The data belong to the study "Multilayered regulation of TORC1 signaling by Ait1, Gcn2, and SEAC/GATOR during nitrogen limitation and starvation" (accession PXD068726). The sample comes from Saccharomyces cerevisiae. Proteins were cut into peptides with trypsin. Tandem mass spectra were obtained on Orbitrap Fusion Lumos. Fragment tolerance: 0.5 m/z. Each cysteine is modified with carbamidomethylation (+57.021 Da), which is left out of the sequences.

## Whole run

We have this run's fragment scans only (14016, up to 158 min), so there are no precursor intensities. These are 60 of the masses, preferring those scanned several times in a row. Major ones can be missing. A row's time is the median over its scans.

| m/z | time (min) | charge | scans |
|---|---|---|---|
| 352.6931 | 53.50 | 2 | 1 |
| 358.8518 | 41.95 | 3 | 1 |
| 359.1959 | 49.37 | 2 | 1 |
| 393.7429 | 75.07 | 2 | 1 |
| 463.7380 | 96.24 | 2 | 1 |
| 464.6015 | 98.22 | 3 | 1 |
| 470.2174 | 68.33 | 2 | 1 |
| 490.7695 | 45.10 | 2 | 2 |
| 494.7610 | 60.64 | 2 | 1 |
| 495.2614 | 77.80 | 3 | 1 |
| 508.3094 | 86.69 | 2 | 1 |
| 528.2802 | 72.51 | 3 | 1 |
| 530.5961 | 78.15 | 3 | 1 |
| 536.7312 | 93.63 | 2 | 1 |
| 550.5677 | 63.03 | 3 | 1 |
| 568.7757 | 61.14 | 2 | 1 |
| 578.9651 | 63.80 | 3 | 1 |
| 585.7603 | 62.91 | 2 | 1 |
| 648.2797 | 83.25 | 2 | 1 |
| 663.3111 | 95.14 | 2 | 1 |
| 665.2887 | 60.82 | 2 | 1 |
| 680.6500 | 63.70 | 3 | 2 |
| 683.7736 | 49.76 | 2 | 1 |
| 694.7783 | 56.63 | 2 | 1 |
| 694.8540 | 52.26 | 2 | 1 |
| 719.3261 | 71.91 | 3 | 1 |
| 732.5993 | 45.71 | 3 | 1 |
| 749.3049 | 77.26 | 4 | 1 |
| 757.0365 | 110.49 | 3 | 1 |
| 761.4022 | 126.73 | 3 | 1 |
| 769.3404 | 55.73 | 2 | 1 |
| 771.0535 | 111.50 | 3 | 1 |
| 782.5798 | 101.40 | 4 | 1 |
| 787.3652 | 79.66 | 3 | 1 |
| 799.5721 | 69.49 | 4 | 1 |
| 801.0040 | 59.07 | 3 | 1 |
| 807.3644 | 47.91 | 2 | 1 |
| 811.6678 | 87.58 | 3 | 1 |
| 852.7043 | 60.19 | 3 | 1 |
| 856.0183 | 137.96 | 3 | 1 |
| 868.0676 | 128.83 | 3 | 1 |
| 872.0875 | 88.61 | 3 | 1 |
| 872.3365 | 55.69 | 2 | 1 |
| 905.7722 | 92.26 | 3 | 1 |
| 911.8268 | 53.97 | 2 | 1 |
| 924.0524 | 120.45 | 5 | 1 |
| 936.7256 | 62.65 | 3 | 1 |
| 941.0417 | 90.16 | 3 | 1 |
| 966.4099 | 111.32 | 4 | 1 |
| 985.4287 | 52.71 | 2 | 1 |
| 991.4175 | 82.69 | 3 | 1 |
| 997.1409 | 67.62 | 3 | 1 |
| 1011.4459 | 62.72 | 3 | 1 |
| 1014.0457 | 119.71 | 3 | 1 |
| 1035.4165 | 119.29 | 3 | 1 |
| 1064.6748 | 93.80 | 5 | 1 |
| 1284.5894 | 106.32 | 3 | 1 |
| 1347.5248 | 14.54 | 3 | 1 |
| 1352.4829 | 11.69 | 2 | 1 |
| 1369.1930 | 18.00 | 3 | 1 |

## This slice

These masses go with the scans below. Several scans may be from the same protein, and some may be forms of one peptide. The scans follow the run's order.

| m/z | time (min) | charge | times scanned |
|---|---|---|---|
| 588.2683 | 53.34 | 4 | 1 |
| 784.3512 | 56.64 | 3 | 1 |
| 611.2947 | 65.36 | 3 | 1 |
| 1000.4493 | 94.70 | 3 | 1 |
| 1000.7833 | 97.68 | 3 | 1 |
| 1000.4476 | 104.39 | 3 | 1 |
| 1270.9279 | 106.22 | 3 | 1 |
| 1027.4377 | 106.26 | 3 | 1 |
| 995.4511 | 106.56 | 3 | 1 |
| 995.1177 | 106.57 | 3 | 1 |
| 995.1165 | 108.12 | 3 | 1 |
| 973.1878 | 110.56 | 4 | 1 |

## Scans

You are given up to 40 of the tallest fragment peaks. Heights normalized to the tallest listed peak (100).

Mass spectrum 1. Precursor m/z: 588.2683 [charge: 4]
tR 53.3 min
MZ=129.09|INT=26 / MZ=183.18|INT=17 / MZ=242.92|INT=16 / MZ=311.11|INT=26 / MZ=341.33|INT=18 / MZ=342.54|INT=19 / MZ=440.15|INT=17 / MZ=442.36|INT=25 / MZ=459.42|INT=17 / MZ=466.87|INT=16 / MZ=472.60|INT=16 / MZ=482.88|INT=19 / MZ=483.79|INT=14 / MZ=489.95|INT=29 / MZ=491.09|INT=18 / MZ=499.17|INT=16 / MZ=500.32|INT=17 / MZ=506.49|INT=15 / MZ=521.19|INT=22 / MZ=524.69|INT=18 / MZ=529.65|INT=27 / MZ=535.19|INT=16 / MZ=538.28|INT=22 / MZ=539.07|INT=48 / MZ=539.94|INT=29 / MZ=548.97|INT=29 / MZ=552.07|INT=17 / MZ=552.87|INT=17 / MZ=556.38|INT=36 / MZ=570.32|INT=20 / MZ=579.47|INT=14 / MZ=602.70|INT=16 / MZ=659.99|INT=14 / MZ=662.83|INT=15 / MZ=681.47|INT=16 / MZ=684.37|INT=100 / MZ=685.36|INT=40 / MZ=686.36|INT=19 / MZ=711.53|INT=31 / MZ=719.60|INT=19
Sequences that fit:
1. QAQELEKNES(ph)SDNIGANTGHK, probability 0.45
2. QAQELEKNESS(ph)DNIGANTGHK, probability 0.40
Fragment assignments, assuming the first:
MZ=129.09|INT=26 [?] / MZ=183.18|INT=17 [b2-17] / MZ=242.92|INT=16 [?] / MZ=311.11|INT=26 [?] / MZ=341.33|INT=18 [y3] / MZ=342.54|INT=19 [?] / MZ=440.15|INT=17 [?] / MZ=442.36|INT=25 [y4] / MZ=459.42|INT=17 [?] / MZ=466.87|INT=16 [?] / MZ=472.60|INT=16 [?] / MZ=482.88|INT=19 [?] / MZ=483.79|INT=14 [?] / MZ=489.95|INT=29 [?] / MZ=491.09|INT=18 [?] / MZ=499.17|INT=16 [?] / MZ=500.32|INT=17 [?] / MZ=506.49|INT=15 [?] / MZ=521.19|INT=22 [?] / MZ=524.69|INT=18 [?] / MZ=529.65|INT=27 [?] / MZ=535.19|INT=16 [?] / MZ=538.28|INT=22 [?] / MZ=539.07|INT=48 [?] / MZ=539.94|INT=29 [?] / MZ=548.97|INT=29 [?] / MZ=552.07|INT=17 [?] / MZ=552.87|INT=17 [?] / MZ=556.38|INT=36 [y5] / MZ=570.32|INT=20 [b5] / MZ=579.47|INT=14 [?] / MZ=602.70|INT=16 [?] / MZ=659.99|INT=14 [?] / MZ=662.83|INT=15 [b11^2] / MZ=681.47|INT=16 [?] / MZ=684.37|INT=100 [y7] / MZ=685.36|INT=40 [y7+i] / MZ=686.36|INT=19 [?] / MZ=711.53|INT=31 [b12-18^2] / MZ=719.60|INT=19 [?]

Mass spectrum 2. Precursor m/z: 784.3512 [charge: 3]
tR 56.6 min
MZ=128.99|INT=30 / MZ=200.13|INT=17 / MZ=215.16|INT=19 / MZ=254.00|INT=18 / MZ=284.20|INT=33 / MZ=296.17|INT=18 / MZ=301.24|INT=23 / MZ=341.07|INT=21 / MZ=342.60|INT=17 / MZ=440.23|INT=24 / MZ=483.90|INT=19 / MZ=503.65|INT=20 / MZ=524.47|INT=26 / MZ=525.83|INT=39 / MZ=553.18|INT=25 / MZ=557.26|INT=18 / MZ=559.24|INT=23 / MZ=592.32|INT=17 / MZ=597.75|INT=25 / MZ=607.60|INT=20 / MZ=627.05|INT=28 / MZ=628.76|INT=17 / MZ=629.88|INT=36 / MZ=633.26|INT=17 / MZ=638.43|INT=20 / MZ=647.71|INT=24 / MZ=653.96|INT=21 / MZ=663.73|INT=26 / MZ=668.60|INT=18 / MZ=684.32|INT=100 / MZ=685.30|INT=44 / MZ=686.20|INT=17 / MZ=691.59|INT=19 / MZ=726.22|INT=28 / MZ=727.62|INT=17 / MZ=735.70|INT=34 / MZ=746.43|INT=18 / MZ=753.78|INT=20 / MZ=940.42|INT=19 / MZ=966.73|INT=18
Sequences that fit:
1. QAQELEKN(deam)ES(ph)SDNIGANTGHK, probability 0.25
2. QAQELEKNES(ph)SDNIGAN(deam)TGHK, probability 0.20
3. QAQELEKNES(ph)SDN(deam)IGANTGHK, probability 0.15
4. none of these, probability 0.40
Fragment assignments, assuming the first:
MZ=128.99|INT=30 [y1-18] / MZ=200.13|INT=17 [b2] / MZ=215.16|INT=19 [?] / MZ=254.00|INT=18 [?] / MZ=284.20|INT=33 [y2] / MZ=296.17|INT=18 [?] / MZ=301.24|INT=23 [?] / MZ=341.07|INT=21 [y3] / MZ=342.60|INT=17 [y7^2] / MZ=440.23|INT=24 [?] / MZ=483.90|INT=19 [?] / MZ=503.65|INT=20 [?] / MZ=524.47|INT=26 [?] / MZ=525.83|INT=39 [?] / MZ=553.18|INT=25 [b5-17] / MZ=557.26|INT=18 [y11^2] / MZ=559.24|INT=23 [?] / MZ=592.32|INT=17 [?] / MZ=597.75|INT=25 [?] / MZ=607.60|INT=20 [?] / MZ=627.05|INT=28 [y6] / MZ=628.76|INT=17 [?] / MZ=629.88|INT=36 [?] / MZ=633.26|INT=17 [?] / MZ=638.43|INT=20 [?] / MZ=647.71|INT=24 [?] / MZ=653.96|INT=21 [?] / MZ=663.73|INT=26 [b11^2] / MZ=668.60|INT=18 [?] / MZ=684.32|INT=100 [y7] / MZ=685.30|INT=44 [y7+i] / MZ=686.20|INT=17 [?] / MZ=691.59|INT=19 [?] / MZ=726.22|INT=28 [?] / MZ=727.62|INT=17 [?] / MZ=735.70|INT=34 [b20^3] / MZ=746.43|INT=18 [?] / MZ=753.78|INT=20 [y14-18^2] / MZ=940.42|INT=19 [?] / MZ=966.73|INT=18 [?]

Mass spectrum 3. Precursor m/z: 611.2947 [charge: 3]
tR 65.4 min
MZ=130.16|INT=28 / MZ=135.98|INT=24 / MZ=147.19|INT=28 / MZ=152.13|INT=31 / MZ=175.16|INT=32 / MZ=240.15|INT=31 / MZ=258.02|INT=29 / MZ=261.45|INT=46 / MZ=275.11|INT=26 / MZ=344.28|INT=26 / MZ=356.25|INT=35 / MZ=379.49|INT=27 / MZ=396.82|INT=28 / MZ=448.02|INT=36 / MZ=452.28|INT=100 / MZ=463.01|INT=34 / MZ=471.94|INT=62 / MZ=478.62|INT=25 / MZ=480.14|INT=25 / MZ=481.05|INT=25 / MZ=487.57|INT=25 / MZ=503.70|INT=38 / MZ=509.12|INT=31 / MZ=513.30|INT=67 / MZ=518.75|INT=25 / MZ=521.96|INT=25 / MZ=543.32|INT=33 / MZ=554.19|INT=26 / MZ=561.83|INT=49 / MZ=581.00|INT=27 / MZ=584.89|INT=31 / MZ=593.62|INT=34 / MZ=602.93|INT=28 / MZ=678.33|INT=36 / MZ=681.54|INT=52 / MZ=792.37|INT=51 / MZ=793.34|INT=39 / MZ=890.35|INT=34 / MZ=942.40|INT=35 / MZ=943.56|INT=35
Sequences that fit:
1. LRLS(ph)PENPSNTHMQK, probability 0.99
Fragment assignments:
MZ=130.16|INT=28 [y1-17] / MZ=135.98|INT=24 [b2^2] / MZ=147.19|INT=28 [y1] / MZ=152.13|INT=31 [?] / MZ=175.16|INT=32 [?] / MZ=240.15|INT=31 [?] / MZ=258.02|INT=29 [y2-17] / MZ=261.45|INT=46 [?] / MZ=275.11|INT=26 [y2] / MZ=344.28|INT=26 [?] / MZ=356.25|INT=35 [?] / MZ=379.49|INT=27 [?] / MZ=396.82|INT=28 [b7-98^2] / MZ=448.02|INT=36 [?] / MZ=452.28|INT=100 [b4-98] / MZ=463.01|INT=34 [?] / MZ=471.94|INT=62 [y8^2] / MZ=478.62|INT=25 [?] / MZ=480.14|INT=25 [?] / MZ=481.05|INT=25 [?] / MZ=487.57|INT=25 [b13-98^3] / MZ=503.70|INT=38 [?] / MZ=509.12|INT=31 [?] / MZ=513.30|INT=67 [?] / MZ=518.75|INT=25 [?] / MZ=521.96|INT=25 [y13^3] / MZ=543.32|INT=33 [y4] / MZ=554.19|INT=26 [?] / MZ=561.83|INT=49 [?] / MZ=581.00|INT=27 [?] / MZ=584.89|INT=31 [?] / MZ=593.62|INT=34 [y10^2] / MZ=602.93|INT=28 [?] / MZ=678.33|INT=36 [b6-98] / MZ=681.54|INT=52 [?] / MZ=792.37|INT=51 [?] / MZ=793.34|INT=39 [?] / MZ=890.35|INT=34 [b7] / MZ=942.40|INT=35 [y8] / MZ=943.56|INT=35 [?]

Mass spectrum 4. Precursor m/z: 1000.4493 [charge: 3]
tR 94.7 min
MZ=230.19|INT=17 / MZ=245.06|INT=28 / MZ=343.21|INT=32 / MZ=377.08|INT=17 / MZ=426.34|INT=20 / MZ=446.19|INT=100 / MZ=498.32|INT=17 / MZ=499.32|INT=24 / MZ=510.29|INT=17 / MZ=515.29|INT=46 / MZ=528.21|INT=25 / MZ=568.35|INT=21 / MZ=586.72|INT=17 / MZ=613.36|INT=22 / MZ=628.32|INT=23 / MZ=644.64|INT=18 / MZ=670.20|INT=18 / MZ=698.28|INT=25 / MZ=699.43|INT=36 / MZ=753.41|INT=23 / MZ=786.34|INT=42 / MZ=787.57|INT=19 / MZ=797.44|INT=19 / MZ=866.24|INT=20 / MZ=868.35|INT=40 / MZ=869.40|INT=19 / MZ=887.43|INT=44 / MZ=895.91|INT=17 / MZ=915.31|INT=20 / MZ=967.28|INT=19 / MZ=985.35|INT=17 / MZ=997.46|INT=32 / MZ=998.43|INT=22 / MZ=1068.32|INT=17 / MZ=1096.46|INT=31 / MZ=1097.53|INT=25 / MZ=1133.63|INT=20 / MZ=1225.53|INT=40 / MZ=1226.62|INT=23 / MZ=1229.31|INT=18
Sequences that fit:
1. RADQGPQDEVEATQM(ox)NDLTSAIS(ph)PSSR, probability 0.95
Fragment assignments:
MZ=230.19|INT=17 [?] / MZ=245.06|INT=28 [y2-17] / MZ=343.21|INT=32 [b3] / MZ=377.08|INT=17 [b7^2] / MZ=426.34|INT=20 [?] / MZ=446.19|INT=100 [y4] / MZ=498.32|INT=17 [?] / MZ=499.32|INT=24 [b9^2] / MZ=510.29|INT=17 [b5-18] / MZ=515.29|INT=46 [y5-98] / MZ=528.21|INT=25 [b5] / MZ=568.35|INT=21 [?] / MZ=586.72|INT=17 [?] / MZ=613.36|INT=22 [b11^2 or y5] / MZ=628.32|INT=23 [y6-98] / MZ=644.64|INT=18 [?] / MZ=670.20|INT=18 [?] / MZ=698.28|INT=25 [?] / MZ=699.43|INT=36 [b13^2] / MZ=753.41|INT=23 [b7] / MZ=786.34|INT=42 [y8-98] / MZ=787.57|INT=19 [?] / MZ=797.44|INT=19 [y7] / MZ=866.24|INT=20 [?] / MZ=868.35|INT=40 [b8] / MZ=869.40|INT=19 [b8+i] / MZ=887.43|INT=44 [y9-98] / MZ=895.91|INT=17 [?] / MZ=915.31|INT=20 [?] / MZ=967.28|INT=19 [?] / MZ=985.35|INT=17 [y9] / MZ=997.46|INT=32 [b9] / MZ=998.43|INT=22 [b9+i] / MZ=1068.32|INT=17 [?] / MZ=1096.46|INT=31 [b10] / MZ=1097.53|INT=25 [b10+i] / MZ=1133.63|INT=20 [?] / MZ=1225.53|INT=40 [b11] / MZ=1226.62|INT=23 [b11+i] / MZ=1229.31|INT=18 [?]

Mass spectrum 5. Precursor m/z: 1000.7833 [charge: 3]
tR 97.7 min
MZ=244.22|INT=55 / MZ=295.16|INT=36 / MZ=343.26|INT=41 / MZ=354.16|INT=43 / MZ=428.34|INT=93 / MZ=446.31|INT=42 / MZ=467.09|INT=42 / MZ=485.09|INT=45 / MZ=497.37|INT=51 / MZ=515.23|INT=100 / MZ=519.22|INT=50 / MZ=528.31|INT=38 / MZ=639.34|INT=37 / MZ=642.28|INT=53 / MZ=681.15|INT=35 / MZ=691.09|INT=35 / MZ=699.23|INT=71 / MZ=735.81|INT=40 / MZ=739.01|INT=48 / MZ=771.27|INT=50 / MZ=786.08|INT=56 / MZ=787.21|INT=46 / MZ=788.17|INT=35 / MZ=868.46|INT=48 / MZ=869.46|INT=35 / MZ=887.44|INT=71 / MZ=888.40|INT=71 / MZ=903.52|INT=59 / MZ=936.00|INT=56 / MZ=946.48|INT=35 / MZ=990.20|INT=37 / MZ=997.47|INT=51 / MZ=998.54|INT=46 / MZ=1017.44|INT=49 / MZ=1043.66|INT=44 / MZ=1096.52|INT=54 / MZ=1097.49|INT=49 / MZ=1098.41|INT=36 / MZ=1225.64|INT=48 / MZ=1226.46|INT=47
Sequences that fit:
1. RADQGPQDEVEATQM(ox)NDLTSAIS(ph)PSSR selected as M+1, probability 0.70
2. RADQGPQDEVEATQM(ox)NDLTSAISPSS(ph)R selected as M+1, probability 0.10
3. RADQGPQDEVEATQM(ox)NDLTSAISPS(ph)SR selected as M+1, probability 0.05
Fragment assignments, assuming the first:
MZ=244.22|INT=55 [?] / MZ=295.16|INT=36 [?] / MZ=343.26|INT=41 [b3] / MZ=354.16|INT=43 [?] / MZ=428.34|INT=93 [?] / MZ=446.31|INT=42 [y4] / MZ=467.09|INT=42 [?] / MZ=485.09|INT=45 [?] / MZ=497.37|INT=51 [?] / MZ=515.23|INT=100 [y5-98] / MZ=519.22|INT=50 [?] / MZ=528.31|INT=38 [b5] / MZ=639.34|INT=37 [?] / MZ=642.28|INT=53 [?] / MZ=681.15|INT=35 [?] / MZ=691.09|INT=35 [?] / MZ=699.23|INT=71 [?] / MZ=735.81|INT=40 [?] / MZ=739.01|INT=48 [?] / MZ=771.27|INT=50 [?] / MZ=786.08|INT=56 [?] / MZ=787.21|INT=46 [?] / MZ=788.17|INT=35 [?] / MZ=868.46|INT=48 [b8] / MZ=869.46|INT=35 [b8+i] / MZ=887.44|INT=71 [?] / MZ=888.40|INT=71 [?] / MZ=903.52|INT=59 [?] / MZ=936.00|INT=56 [?] / MZ=946.48|INT=35 [?] / MZ=990.20|INT=37 [?] / MZ=997.47|INT=51 [b9] / MZ=998.54|INT=46 [?] / MZ=1017.44|INT=49 [?] / MZ=1043.66|INT=44 [?] / MZ=1096.52|INT=54 [b10] / MZ=1097.49|INT=49 [?] / MZ=1098.41|INT=36 [?] / MZ=1225.64|INT=48 [b11] / MZ=1226.46|INT=47 [?]

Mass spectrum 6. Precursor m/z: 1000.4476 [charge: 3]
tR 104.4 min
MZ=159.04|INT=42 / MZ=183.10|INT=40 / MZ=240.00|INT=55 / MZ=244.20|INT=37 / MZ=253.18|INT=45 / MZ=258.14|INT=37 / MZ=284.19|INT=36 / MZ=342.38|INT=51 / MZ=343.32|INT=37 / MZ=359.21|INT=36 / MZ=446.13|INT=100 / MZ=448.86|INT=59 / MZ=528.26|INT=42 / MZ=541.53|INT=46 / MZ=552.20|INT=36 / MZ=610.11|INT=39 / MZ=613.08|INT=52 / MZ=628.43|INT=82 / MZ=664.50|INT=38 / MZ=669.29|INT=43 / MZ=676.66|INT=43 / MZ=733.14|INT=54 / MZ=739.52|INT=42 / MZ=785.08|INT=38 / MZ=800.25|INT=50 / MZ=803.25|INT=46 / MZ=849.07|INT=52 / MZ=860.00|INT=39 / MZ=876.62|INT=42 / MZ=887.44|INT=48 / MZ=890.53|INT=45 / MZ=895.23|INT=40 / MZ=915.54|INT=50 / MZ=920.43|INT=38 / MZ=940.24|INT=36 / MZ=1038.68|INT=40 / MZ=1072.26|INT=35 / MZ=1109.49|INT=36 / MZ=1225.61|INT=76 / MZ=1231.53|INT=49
Same precursor as scan 4, but 10 min later. Shared peaks include scan 4's b5, b11 and y4.
Sequences that fit:
1. RADQGPQDEVEATQM(ox)NDLTSAIS(ph)PSSR, probability 0.65
2. none of these, probability 0.35
Fragment assignments:
MZ=159.04|INT=42 [?] / MZ=183.10|INT=40 [?] / MZ=240.00|INT=55 [?] / MZ=244.20|INT=37 [?] / MZ=253.18|INT=45 [?] / MZ=258.14|INT=37 [?] / MZ=284.19|INT=36 [?] / MZ=342.38|INT=51 [?] / MZ=343.32|INT=37 [?] / MZ=359.21|INT=36 [?] / MZ=446.13|INT=100 [y4] / MZ=448.86|INT=59 [?] / MZ=528.26|INT=42 [b5] / MZ=541.53|INT=46 [?] / MZ=552.20|INT=36 [?] / MZ=610.11|INT=39 [?] / MZ=613.08|INT=52 [y5] / MZ=628.43|INT=82 [?] / MZ=664.50|INT=38 [y12^2] / MZ=669.29|INT=43 [?] / MZ=676.66|INT=43 [?] / MZ=733.14|INT=54 [?] / MZ=739.52|INT=42 [?] / MZ=785.08|INT=38 [?] / MZ=800.25|INT=50 [?] / MZ=803.25|INT=46 [?] / MZ=849.07|INT=52 [?] / MZ=860.00|INT=39 [?] / MZ=876.62|INT=42 [?] / MZ=887.44|INT=48 [y9-98] / MZ=890.53|INT=45 [?] / MZ=895.23|INT=40 [?] / MZ=915.54|INT=50 [?] / MZ=920.43|INT=38 [?] / MZ=940.24|INT=36 [?] / MZ=1038.68|INT=40 [?] / MZ=1072.26|INT=35 [?] / MZ=1109.49|INT=36 [?] / MZ=1225.61|INT=76 [b11] / MZ=1231.53|INT=49 [?]

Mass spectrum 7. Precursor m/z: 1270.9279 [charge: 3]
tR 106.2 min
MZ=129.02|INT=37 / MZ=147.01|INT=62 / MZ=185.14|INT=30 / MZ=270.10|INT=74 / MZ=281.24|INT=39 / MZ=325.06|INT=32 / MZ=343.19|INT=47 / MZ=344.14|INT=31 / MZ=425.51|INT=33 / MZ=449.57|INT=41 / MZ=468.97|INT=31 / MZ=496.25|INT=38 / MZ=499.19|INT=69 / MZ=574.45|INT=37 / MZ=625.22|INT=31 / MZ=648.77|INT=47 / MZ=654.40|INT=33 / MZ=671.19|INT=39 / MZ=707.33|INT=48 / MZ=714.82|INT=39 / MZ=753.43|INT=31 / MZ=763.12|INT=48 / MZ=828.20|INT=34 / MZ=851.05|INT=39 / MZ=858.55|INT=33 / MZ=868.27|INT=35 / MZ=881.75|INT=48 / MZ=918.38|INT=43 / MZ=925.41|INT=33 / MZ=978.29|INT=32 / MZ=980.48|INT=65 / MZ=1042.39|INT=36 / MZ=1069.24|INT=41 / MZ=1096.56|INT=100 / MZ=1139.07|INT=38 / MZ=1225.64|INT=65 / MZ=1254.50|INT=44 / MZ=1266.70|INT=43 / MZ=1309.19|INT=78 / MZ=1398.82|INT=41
Sequences that fit:
1. RADQGPQDEVEATQMNDLTSAIS(ph)PSSRQAQELEK selected as M+1, probability 0.40
2. RADQGPQDEVEATQMNDLTSAISPS(ph)SRQAQELEK selected as M+1, probability 0.20
3. RADQGPQDEVEATQMNDLTSAISPSS(ph)RQAQELEK selected as M+1, probability 0.15
4. RADQGPQDEVEATQMNDLTS(ph)AISPSSRQAQELEK selected as M+1, probability 0.05
5. none of these, probability 0.20
Fragment assignments, assuming the first:
MZ=129.02|INT=37 [a1 or y1-18] / MZ=147.01|INT=62 [y1] / MZ=185.14|INT=30 [?] / MZ=270.10|INT=74 [?] / MZ=281.24|INT=39 [?] / MZ=325.06|INT=32 [?] / MZ=343.19|INT=47 [b3] / MZ=344.14|INT=31 [?] / MZ=425.51|INT=33 [?] / MZ=449.57|INT=41 [?] / MZ=468.97|INT=31 [?] / MZ=496.25|INT=38 [?] / MZ=499.19|INT=69 [b9^2] / MZ=574.45|INT=37 [?] / MZ=625.22|INT=31 [b6] / MZ=648.77|INT=47 [b12^2] / MZ=654.40|INT=33 [?] / MZ=671.19|INT=39 [?] / MZ=707.33|INT=48 [?] / MZ=714.82|INT=39 [?] / MZ=753.43|INT=31 [b7] / MZ=763.12|INT=48 [?] / MZ=828.20|INT=34 [?] / MZ=851.05|INT=39 [?] / MZ=858.55|INT=33 [?] / MZ=868.27|INT=35 [b8] / MZ=881.75|INT=48 [?] / MZ=918.38|INT=43 [?] / MZ=925.41|INT=33 [?] / MZ=978.29|INT=32 [?] / MZ=980.48|INT=65 [?] / MZ=1042.39|INT=36 [?] / MZ=1069.24|INT=41 [?] / MZ=1096.56|INT=100 [b10] / MZ=1139.07|INT=38 [?] / MZ=1225.64|INT=65 [b11] / MZ=1254.50|INT=44 [?] / MZ=1266.70|INT=43 [?] / MZ=1309.19|INT=78 [?] / MZ=1398.82|INT=41 [?]

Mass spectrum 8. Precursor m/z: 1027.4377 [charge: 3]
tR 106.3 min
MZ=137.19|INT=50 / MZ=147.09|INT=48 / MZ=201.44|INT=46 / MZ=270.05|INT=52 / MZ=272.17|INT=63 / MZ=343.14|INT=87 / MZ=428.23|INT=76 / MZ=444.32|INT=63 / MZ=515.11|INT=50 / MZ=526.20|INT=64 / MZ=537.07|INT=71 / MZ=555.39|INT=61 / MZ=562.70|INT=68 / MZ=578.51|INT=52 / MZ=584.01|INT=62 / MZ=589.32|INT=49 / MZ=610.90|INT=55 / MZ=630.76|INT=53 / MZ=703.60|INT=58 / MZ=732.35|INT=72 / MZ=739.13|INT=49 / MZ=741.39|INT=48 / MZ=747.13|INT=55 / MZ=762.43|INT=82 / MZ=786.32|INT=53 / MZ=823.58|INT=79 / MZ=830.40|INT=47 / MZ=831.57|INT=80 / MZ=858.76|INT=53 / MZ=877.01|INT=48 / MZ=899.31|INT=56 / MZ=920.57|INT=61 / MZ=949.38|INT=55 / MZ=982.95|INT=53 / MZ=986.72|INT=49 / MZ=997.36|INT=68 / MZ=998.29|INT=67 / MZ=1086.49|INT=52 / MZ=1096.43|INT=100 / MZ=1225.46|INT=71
Sequences that fit:
1. RADQGPQDEVEATQM(ox)NDLT(ph)SAISPSS(ph)R selected as M+1, probability 0.15
2. RADQGPQDEVEAT(ph)QM(ox)NDLTSAISPSS(ph)R selected as M+1, probability 0.15
3. RADQGPQDEVEATQM(ox)NDLT(ph)SAISPS(ph)SR selected as M+1, probability 0.15
4. RADQGPQDEVEAT(ph)QM(ox)NDLTSAISPS(ph)SR selected as M+1, probability 0.10
5. none of these, probability 0.45
Fragment assignments, assuming the first:
MZ=137.19|INT=50 [?] / MZ=147.09|INT=48 [?] / MZ=201.44|INT=46 [?] / MZ=270.05|INT=52 [?] / MZ=272.17|INT=63 [?] / MZ=343.14|INT=87 [b3] / MZ=428.23|INT=76 [y4-98] / MZ=444.32|INT=63 [?] / MZ=515.11|INT=50 [y5-98] / MZ=526.20|INT=64 [y4] / MZ=537.07|INT=71 [?] / MZ=555.39|INT=61 [?] / MZ=562.70|INT=68 [?] / MZ=578.51|INT=52 [?] / MZ=584.01|INT=62 [?] / MZ=589.32|INT=49 [?] / MZ=610.90|INT=55 [?] / MZ=630.76|INT=53 [?] / MZ=703.60|INT=58 [?] / MZ=732.35|INT=72 [?] / MZ=739.13|INT=49 [?] / MZ=741.39|INT=48 [?] / MZ=747.13|INT=55 [?] / MZ=762.43|INT=82 [?] / MZ=786.32|INT=53 [y8-98] / MZ=823.58|INT=79 [?] / MZ=830.40|INT=47 [?] / MZ=831.57|INT=80 [?] / MZ=858.76|INT=53 [?] / MZ=877.01|INT=48 [?] / MZ=899.31|INT=56 [?] / MZ=920.57|INT=61 [?] / MZ=949.38|INT=55 [?] / MZ=982.95|INT=53 [?] / MZ=986.72|INT=49 [?] / MZ=997.36|INT=68 [b9] / MZ=998.29|INT=67 [?] / MZ=1086.49|INT=52 [?] / MZ=1096.43|INT=100 [b10] / MZ=1225.46|INT=71 [b11]

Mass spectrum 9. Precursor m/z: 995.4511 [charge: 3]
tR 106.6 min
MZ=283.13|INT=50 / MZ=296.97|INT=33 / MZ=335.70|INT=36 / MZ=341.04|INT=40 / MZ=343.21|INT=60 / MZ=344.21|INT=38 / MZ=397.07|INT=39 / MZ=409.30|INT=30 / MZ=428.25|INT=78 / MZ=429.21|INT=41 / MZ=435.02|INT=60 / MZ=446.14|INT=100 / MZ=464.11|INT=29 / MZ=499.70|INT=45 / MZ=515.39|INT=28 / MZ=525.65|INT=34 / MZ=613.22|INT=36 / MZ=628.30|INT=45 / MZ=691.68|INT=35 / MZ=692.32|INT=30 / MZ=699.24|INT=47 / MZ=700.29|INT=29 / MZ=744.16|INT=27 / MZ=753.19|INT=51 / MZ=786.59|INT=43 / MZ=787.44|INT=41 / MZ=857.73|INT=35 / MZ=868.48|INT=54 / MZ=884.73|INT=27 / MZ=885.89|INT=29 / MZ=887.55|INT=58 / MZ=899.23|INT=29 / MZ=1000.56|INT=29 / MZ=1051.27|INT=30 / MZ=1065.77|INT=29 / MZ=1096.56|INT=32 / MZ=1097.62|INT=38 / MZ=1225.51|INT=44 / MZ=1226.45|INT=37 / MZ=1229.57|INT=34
Sequences that fit:
1. RADQGPQDEVEATQMNDLTSAIS(ph)PSSR selected as M+1, probability 0.80
2. RADQGPQDEVEATQMNDLTS(ph)AISPSSR selected as M+1, probability 0.10
Fragment assignments, assuming the first:
MZ=283.13|INT=50 [?] / MZ=296.97|INT=33 [?] / MZ=335.70|INT=36 [?] / MZ=341.04|INT=40 [?] / MZ=343.21|INT=60 [b3] / MZ=344.21|INT=38 [?] / MZ=397.07|INT=39 [?] / MZ=409.30|INT=30 [?] / MZ=428.25|INT=78 [?] / MZ=429.21|INT=41 [?] / MZ=435.02|INT=60 [b8^2] / MZ=446.14|INT=100 [y4] / MZ=464.11|INT=29 [?] / MZ=499.70|INT=45 [?] / MZ=515.39|INT=28 [y5-98] / MZ=525.65|INT=34 [?] / MZ=613.22|INT=36 [y5] / MZ=628.30|INT=45 [y6-98] / MZ=691.68|INT=35 [?] / MZ=692.32|INT=30 [?] / MZ=699.24|INT=47 [b13^2 or y7-98] / MZ=700.29|INT=29 [?] / MZ=744.16|INT=27 [?] / MZ=753.19|INT=51 [b7] / MZ=786.59|INT=43 [?] / MZ=787.44|INT=41 [?] / MZ=857.73|INT=35 [?] / MZ=868.48|INT=54 [b8] / MZ=884.73|INT=27 [?] / MZ=885.89|INT=29 [b16^2] / MZ=887.55|INT=58 [y9-98] / MZ=899.23|INT=29 [?] / MZ=1000.56|INT=29 [y10-98] / MZ=1051.27|INT=30 [?] / MZ=1065.77|INT=29 [?] / MZ=1096.56|INT=32 [b10] / MZ=1097.62|INT=38 [?] / MZ=1225.51|INT=44 [b11] / MZ=1226.45|INT=37 [b11+i] / MZ=1229.57|INT=34 [y12-98]

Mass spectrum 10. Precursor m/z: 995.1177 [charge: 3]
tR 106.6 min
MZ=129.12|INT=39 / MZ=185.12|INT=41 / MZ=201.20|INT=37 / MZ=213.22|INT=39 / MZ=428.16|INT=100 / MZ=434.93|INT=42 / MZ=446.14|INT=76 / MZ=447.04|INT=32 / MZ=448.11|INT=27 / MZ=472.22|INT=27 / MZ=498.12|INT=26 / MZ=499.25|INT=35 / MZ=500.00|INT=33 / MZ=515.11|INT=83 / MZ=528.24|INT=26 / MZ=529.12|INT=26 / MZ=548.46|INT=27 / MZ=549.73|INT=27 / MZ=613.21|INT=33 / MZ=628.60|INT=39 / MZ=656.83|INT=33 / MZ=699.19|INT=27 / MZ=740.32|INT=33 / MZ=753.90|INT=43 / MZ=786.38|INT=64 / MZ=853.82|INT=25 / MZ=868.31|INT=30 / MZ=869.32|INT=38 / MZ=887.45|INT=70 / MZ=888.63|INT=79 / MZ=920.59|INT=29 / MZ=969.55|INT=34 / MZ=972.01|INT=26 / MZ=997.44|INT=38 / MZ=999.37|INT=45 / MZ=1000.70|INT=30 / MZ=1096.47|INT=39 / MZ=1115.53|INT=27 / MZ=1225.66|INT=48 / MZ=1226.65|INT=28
Against scan 4, the neutral mass is about 15.99 Da lighter. Shared peaks include scan 4's b5, b8, b9, b9^2, b10, b11, b13^2 and y4.
Sequences that fit:
1. RADQGPQDEVEATQMNDLTSAIS(ph)PSSR, probability 0.75
2. RADQGPQDEVEATQMNDLTSAISPS(ph)SR, probability 0.10
3. RADQGPQDEVEATQMNDLTSAISPSS(ph)R, probability 0.10
Fragment assignments, assuming the first:
MZ=129.12|INT=39 [a1] / MZ=185.12|INT=41 [?] / MZ=201.20|INT=37 [?] / MZ=213.22|INT=39 [?] / MZ=428.16|INT=100 [?] / MZ=434.93|INT=42 [b8^2] / MZ=446.14|INT=76 [y4] / MZ=447.04|INT=32 [?] / MZ=448.11|INT=27 [?] / MZ=472.22|INT=27 [?] / MZ=498.12|INT=26 [?] / MZ=499.25|INT=35 [b9^2] / MZ=500.00|INT=33 [?] / MZ=515.11|INT=83 [?] / MZ=528.24|INT=26 [b5] / MZ=529.12|INT=26 [?] / MZ=548.46|INT=27 [?] / MZ=549.73|INT=27 [y10^2] / MZ=613.21|INT=33 [y5] / MZ=628.60|INT=39 [?] / MZ=656.83|INT=33 [?] / MZ=699.19|INT=27 [b13^2] / MZ=740.32|INT=33 [?] / MZ=753.90|INT=43 [?] / MZ=786.38|INT=64 [y8-98] / MZ=853.82|INT=25 [?] / MZ=868.31|INT=30 [b8] / MZ=869.32|INT=38 [?] / MZ=887.45|INT=70 [y9-98] / MZ=888.63|INT=79 [?] / MZ=920.59|INT=29 [?] / MZ=969.55|INT=34 [?] / MZ=972.01|INT=26 [?] / MZ=997.44|INT=38 [b9] / MZ=999.37|INT=45 [?] / MZ=1000.70|INT=30 [?] / MZ=1096.47|INT=39 [b10] / MZ=1115.53|INT=27 [y11-98] / MZ=1225.66|INT=48 [b11] / MZ=1226.65|INT=28 [b11+i]

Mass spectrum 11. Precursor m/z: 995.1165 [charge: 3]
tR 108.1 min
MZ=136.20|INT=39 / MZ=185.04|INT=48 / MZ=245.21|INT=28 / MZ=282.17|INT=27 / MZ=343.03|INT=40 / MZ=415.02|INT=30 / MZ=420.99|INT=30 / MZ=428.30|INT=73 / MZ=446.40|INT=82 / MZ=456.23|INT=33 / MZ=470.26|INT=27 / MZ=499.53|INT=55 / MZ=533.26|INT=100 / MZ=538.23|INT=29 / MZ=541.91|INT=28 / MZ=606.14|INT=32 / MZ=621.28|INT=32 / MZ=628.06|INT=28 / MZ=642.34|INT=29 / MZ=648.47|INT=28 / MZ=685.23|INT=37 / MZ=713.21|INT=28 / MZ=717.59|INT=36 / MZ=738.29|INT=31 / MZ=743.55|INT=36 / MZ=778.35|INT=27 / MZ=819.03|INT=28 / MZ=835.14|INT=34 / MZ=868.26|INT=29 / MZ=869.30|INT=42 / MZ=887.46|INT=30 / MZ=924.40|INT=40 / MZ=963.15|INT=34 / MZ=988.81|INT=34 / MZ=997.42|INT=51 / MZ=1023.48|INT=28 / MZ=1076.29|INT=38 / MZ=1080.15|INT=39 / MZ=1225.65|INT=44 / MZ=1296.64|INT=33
Compared with scan 4, the neutral mass is about 16.00 Da lighter. Shared peaks include scan 4's b3, b8, b9, b9^2, b11 and y4.
Sequences that fit:
1. RADQGPQDEVEATQMNDLTS(ph)AISPSSR, probability 0.60
2. RADQGPQDEVEATQMNDLT(ph)SAISPSSR, probability 0.25
3. none of these, probability 0.15
Fragment assignments, assuming the first:
MZ=136.20|INT=39 [?] / MZ=185.04|INT=48 [?] / MZ=245.21|INT=28 [y2-17] / MZ=282.17|INT=27 [?] / MZ=343.03|INT=40 [b3] / MZ=415.02|INT=30 [?] / MZ=420.99|INT=30 [?] / MZ=428.30|INT=73 [?] / MZ=446.40|INT=82 [y4] / MZ=456.23|INT=33 [?] / MZ=470.26|INT=27 [?] / MZ=499.53|INT=55 [b9^2] / MZ=533.26|INT=100 [y5] / MZ=538.23|INT=29 [?] / MZ=541.91|INT=28 [?] / MZ=606.14|INT=32 [?] / MZ=621.28|INT=32 [?] / MZ=628.06|INT=28 [?] / MZ=642.34|INT=29 [?] / MZ=648.47|INT=28 [?] / MZ=685.23|INT=37 [?] / MZ=713.21|INT=28 [?] / MZ=717.59|INT=36 [y7] / MZ=738.29|INT=31 [?] / MZ=743.55|INT=36 [?] / MZ=778.35|INT=27 [?] / MZ=819.03|INT=28 [?] / MZ=835.14|INT=34 [?] / MZ=868.26|INT=29 [b8] / MZ=869.30|INT=42 [?] / MZ=887.46|INT=30 [y9-98] / MZ=924.40|INT=40 [?] / MZ=963.15|INT=34 [?] / MZ=988.81|INT=34 [?] / MZ=997.42|INT=51 [b9] / MZ=1023.48|INT=28 [?] / MZ=1076.29|INT=38 [?] / MZ=1080.15|INT=39 [?] / MZ=1225.65|INT=44 [b11] / MZ=1296.64|INT=33 [b12]

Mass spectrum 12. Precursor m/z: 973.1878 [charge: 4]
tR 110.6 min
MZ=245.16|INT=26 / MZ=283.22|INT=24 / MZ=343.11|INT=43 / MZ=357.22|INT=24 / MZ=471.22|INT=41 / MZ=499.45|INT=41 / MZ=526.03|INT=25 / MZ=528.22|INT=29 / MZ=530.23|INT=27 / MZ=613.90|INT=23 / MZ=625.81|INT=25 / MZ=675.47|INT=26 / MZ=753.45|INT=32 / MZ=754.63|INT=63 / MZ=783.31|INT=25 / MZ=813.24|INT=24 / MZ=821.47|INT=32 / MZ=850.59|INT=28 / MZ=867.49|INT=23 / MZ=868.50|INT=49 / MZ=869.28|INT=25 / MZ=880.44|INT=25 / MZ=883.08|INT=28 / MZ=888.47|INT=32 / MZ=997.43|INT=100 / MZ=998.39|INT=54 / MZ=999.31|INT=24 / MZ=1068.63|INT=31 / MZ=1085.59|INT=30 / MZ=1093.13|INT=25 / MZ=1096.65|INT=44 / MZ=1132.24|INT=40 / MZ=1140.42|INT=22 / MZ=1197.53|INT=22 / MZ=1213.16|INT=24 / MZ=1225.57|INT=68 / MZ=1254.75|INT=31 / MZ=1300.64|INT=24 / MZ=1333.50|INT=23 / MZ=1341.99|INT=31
Sequences that fit:
1. RADQGPQDEVEATQMNDLTSAIS(ph)PS(ph)SRQAQELEK, probability 0.15
2. RADQGPQDEVEATQMNDLTSAIS(ph)PSS(ph)RQAQELEK, probability 0.15
3. RADQGPQDEVEATQMNDLTS(ph)AIS(ph)PSSRQAQELEK, probability 0.10
4. RADQGPQDEVEATQMNDLTS(ph)AISPS(ph)SRQAQELEK, probability 0.10
5. none of these, probability 0.50
Fragment assignments, assuming the first:
MZ=245.16|INT=26 [?] / MZ=283.22|INT=24 [?] / MZ=343.11|INT=43 [b3] / MZ=357.22|INT=24 [?] / MZ=471.22|INT=41 [b4] / MZ=499.45|INT=41 [b9^2] / MZ=526.03|INT=25 [?] / MZ=528.22|INT=29 [b5] / MZ=530.23|INT=27 [?] / MZ=613.90|INT=23 [?] / MZ=625.81|INT=25 [?] / MZ=675.47|INT=26 [?] / MZ=753.45|INT=32 [b7] / MZ=754.63|INT=63 [?] / MZ=783.31|INT=25 [?] / MZ=813.24|INT=24 [?] / MZ=821.47|INT=32 [?] / MZ=850.59|INT=28 [?] / MZ=867.49|INT=23 [?] / MZ=868.50|INT=49 [b8] / MZ=869.28|INT=25 [?] / MZ=880.44|INT=25 [?] / MZ=883.08|INT=28 [?] / MZ=888.47|INT=32 [?] / MZ=997.43|INT=100 [b9] / MZ=998.39|INT=54 [b9+i] / MZ=999.31|INT=24 [?] / MZ=1068.63|INT=31 [y19-98^2] / MZ=1085.59|INT=30 [?] / MZ=1093.13|INT=25 [?] / MZ=1096.65|INT=44 [b10] / MZ=1132.24|INT=40 [?] / MZ=1140.42|INT=22 [?] / MZ=1197.53|INT=22 [a11] / MZ=1213.16|INT=24 [?] / MZ=1225.57|INT=68 [b11] / MZ=1254.75|INT=31 [y11-98] / MZ=1300.64|INT=24 [?] / MZ=1333.50|INT=23 [y23^2] / MZ=1341.99|INT=31 [?]

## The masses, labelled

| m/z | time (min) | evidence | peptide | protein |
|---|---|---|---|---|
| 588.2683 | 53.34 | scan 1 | QAQELEKNES(ph)SDNIGANTGHK (site uncertain) | AGP1 |
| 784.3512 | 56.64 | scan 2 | QAQELEKN(deam)ES(ph)SDNIGANTGHK (only a guess) | AGP1, if the peptide is right |
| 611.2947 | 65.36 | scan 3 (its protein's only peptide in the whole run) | LRLS(ph)PENPSNTHMQK | HSL1 (rests on one peptide) |
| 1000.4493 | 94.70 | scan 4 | RADQGPQDEVEATQM(ox)NDLTSAIS(ph)PSSR | AGP1 |
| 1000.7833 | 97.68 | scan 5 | RADQGPQDEVEATQM(ox)NDLTSAIS(ph)PSSR selected as M+1 (site uncertain) | AGP1 |
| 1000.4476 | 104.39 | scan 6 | RADQGPQDEVEATQM(ox)NDLTSAIS(ph)PSSR (uncertain) | AGP1, if the peptide is right |
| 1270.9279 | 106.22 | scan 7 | RADQGPQDEVEATQMNDLTSAIS(ph)PSSRQAQELEK selected as M+1 (only a guess) | AGP1, if the peptide is right |
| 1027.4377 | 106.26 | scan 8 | RADQGPQDEVEATQM(ox)NDLT(ph)SAISPSS(ph)R selected as M+1 (only a guess) | AGP1, if the peptide is right |
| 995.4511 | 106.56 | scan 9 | RADQGPQDEVEATQMNDLTSAIS(ph)PSSR selected as M+1 (site uncertain) | AGP1 |
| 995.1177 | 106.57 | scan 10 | RADQGPQDEVEATQMNDLTSAIS(ph)PSSR (site uncertain) | AGP1 |
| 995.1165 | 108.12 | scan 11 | RADQGPQDEVEATQMNDLTS(ph)AISPSSR (site uncertain) | AGP1 |
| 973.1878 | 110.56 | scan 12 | RADQGPQDEVEATQMNDLTSAIS(ph)PS(ph)SRQAQELEK (only a guess) | AGP1, if the peptide is right |

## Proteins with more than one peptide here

- Scans 1, 4, 5, 9, 10 and 11: 2 peptides of General amino acid permease AGP1 (AGP1, P25376). These scans cover residues 65-112 of its 633 residues. Scans 2, 6, 7, 8 and 12 may belong here too.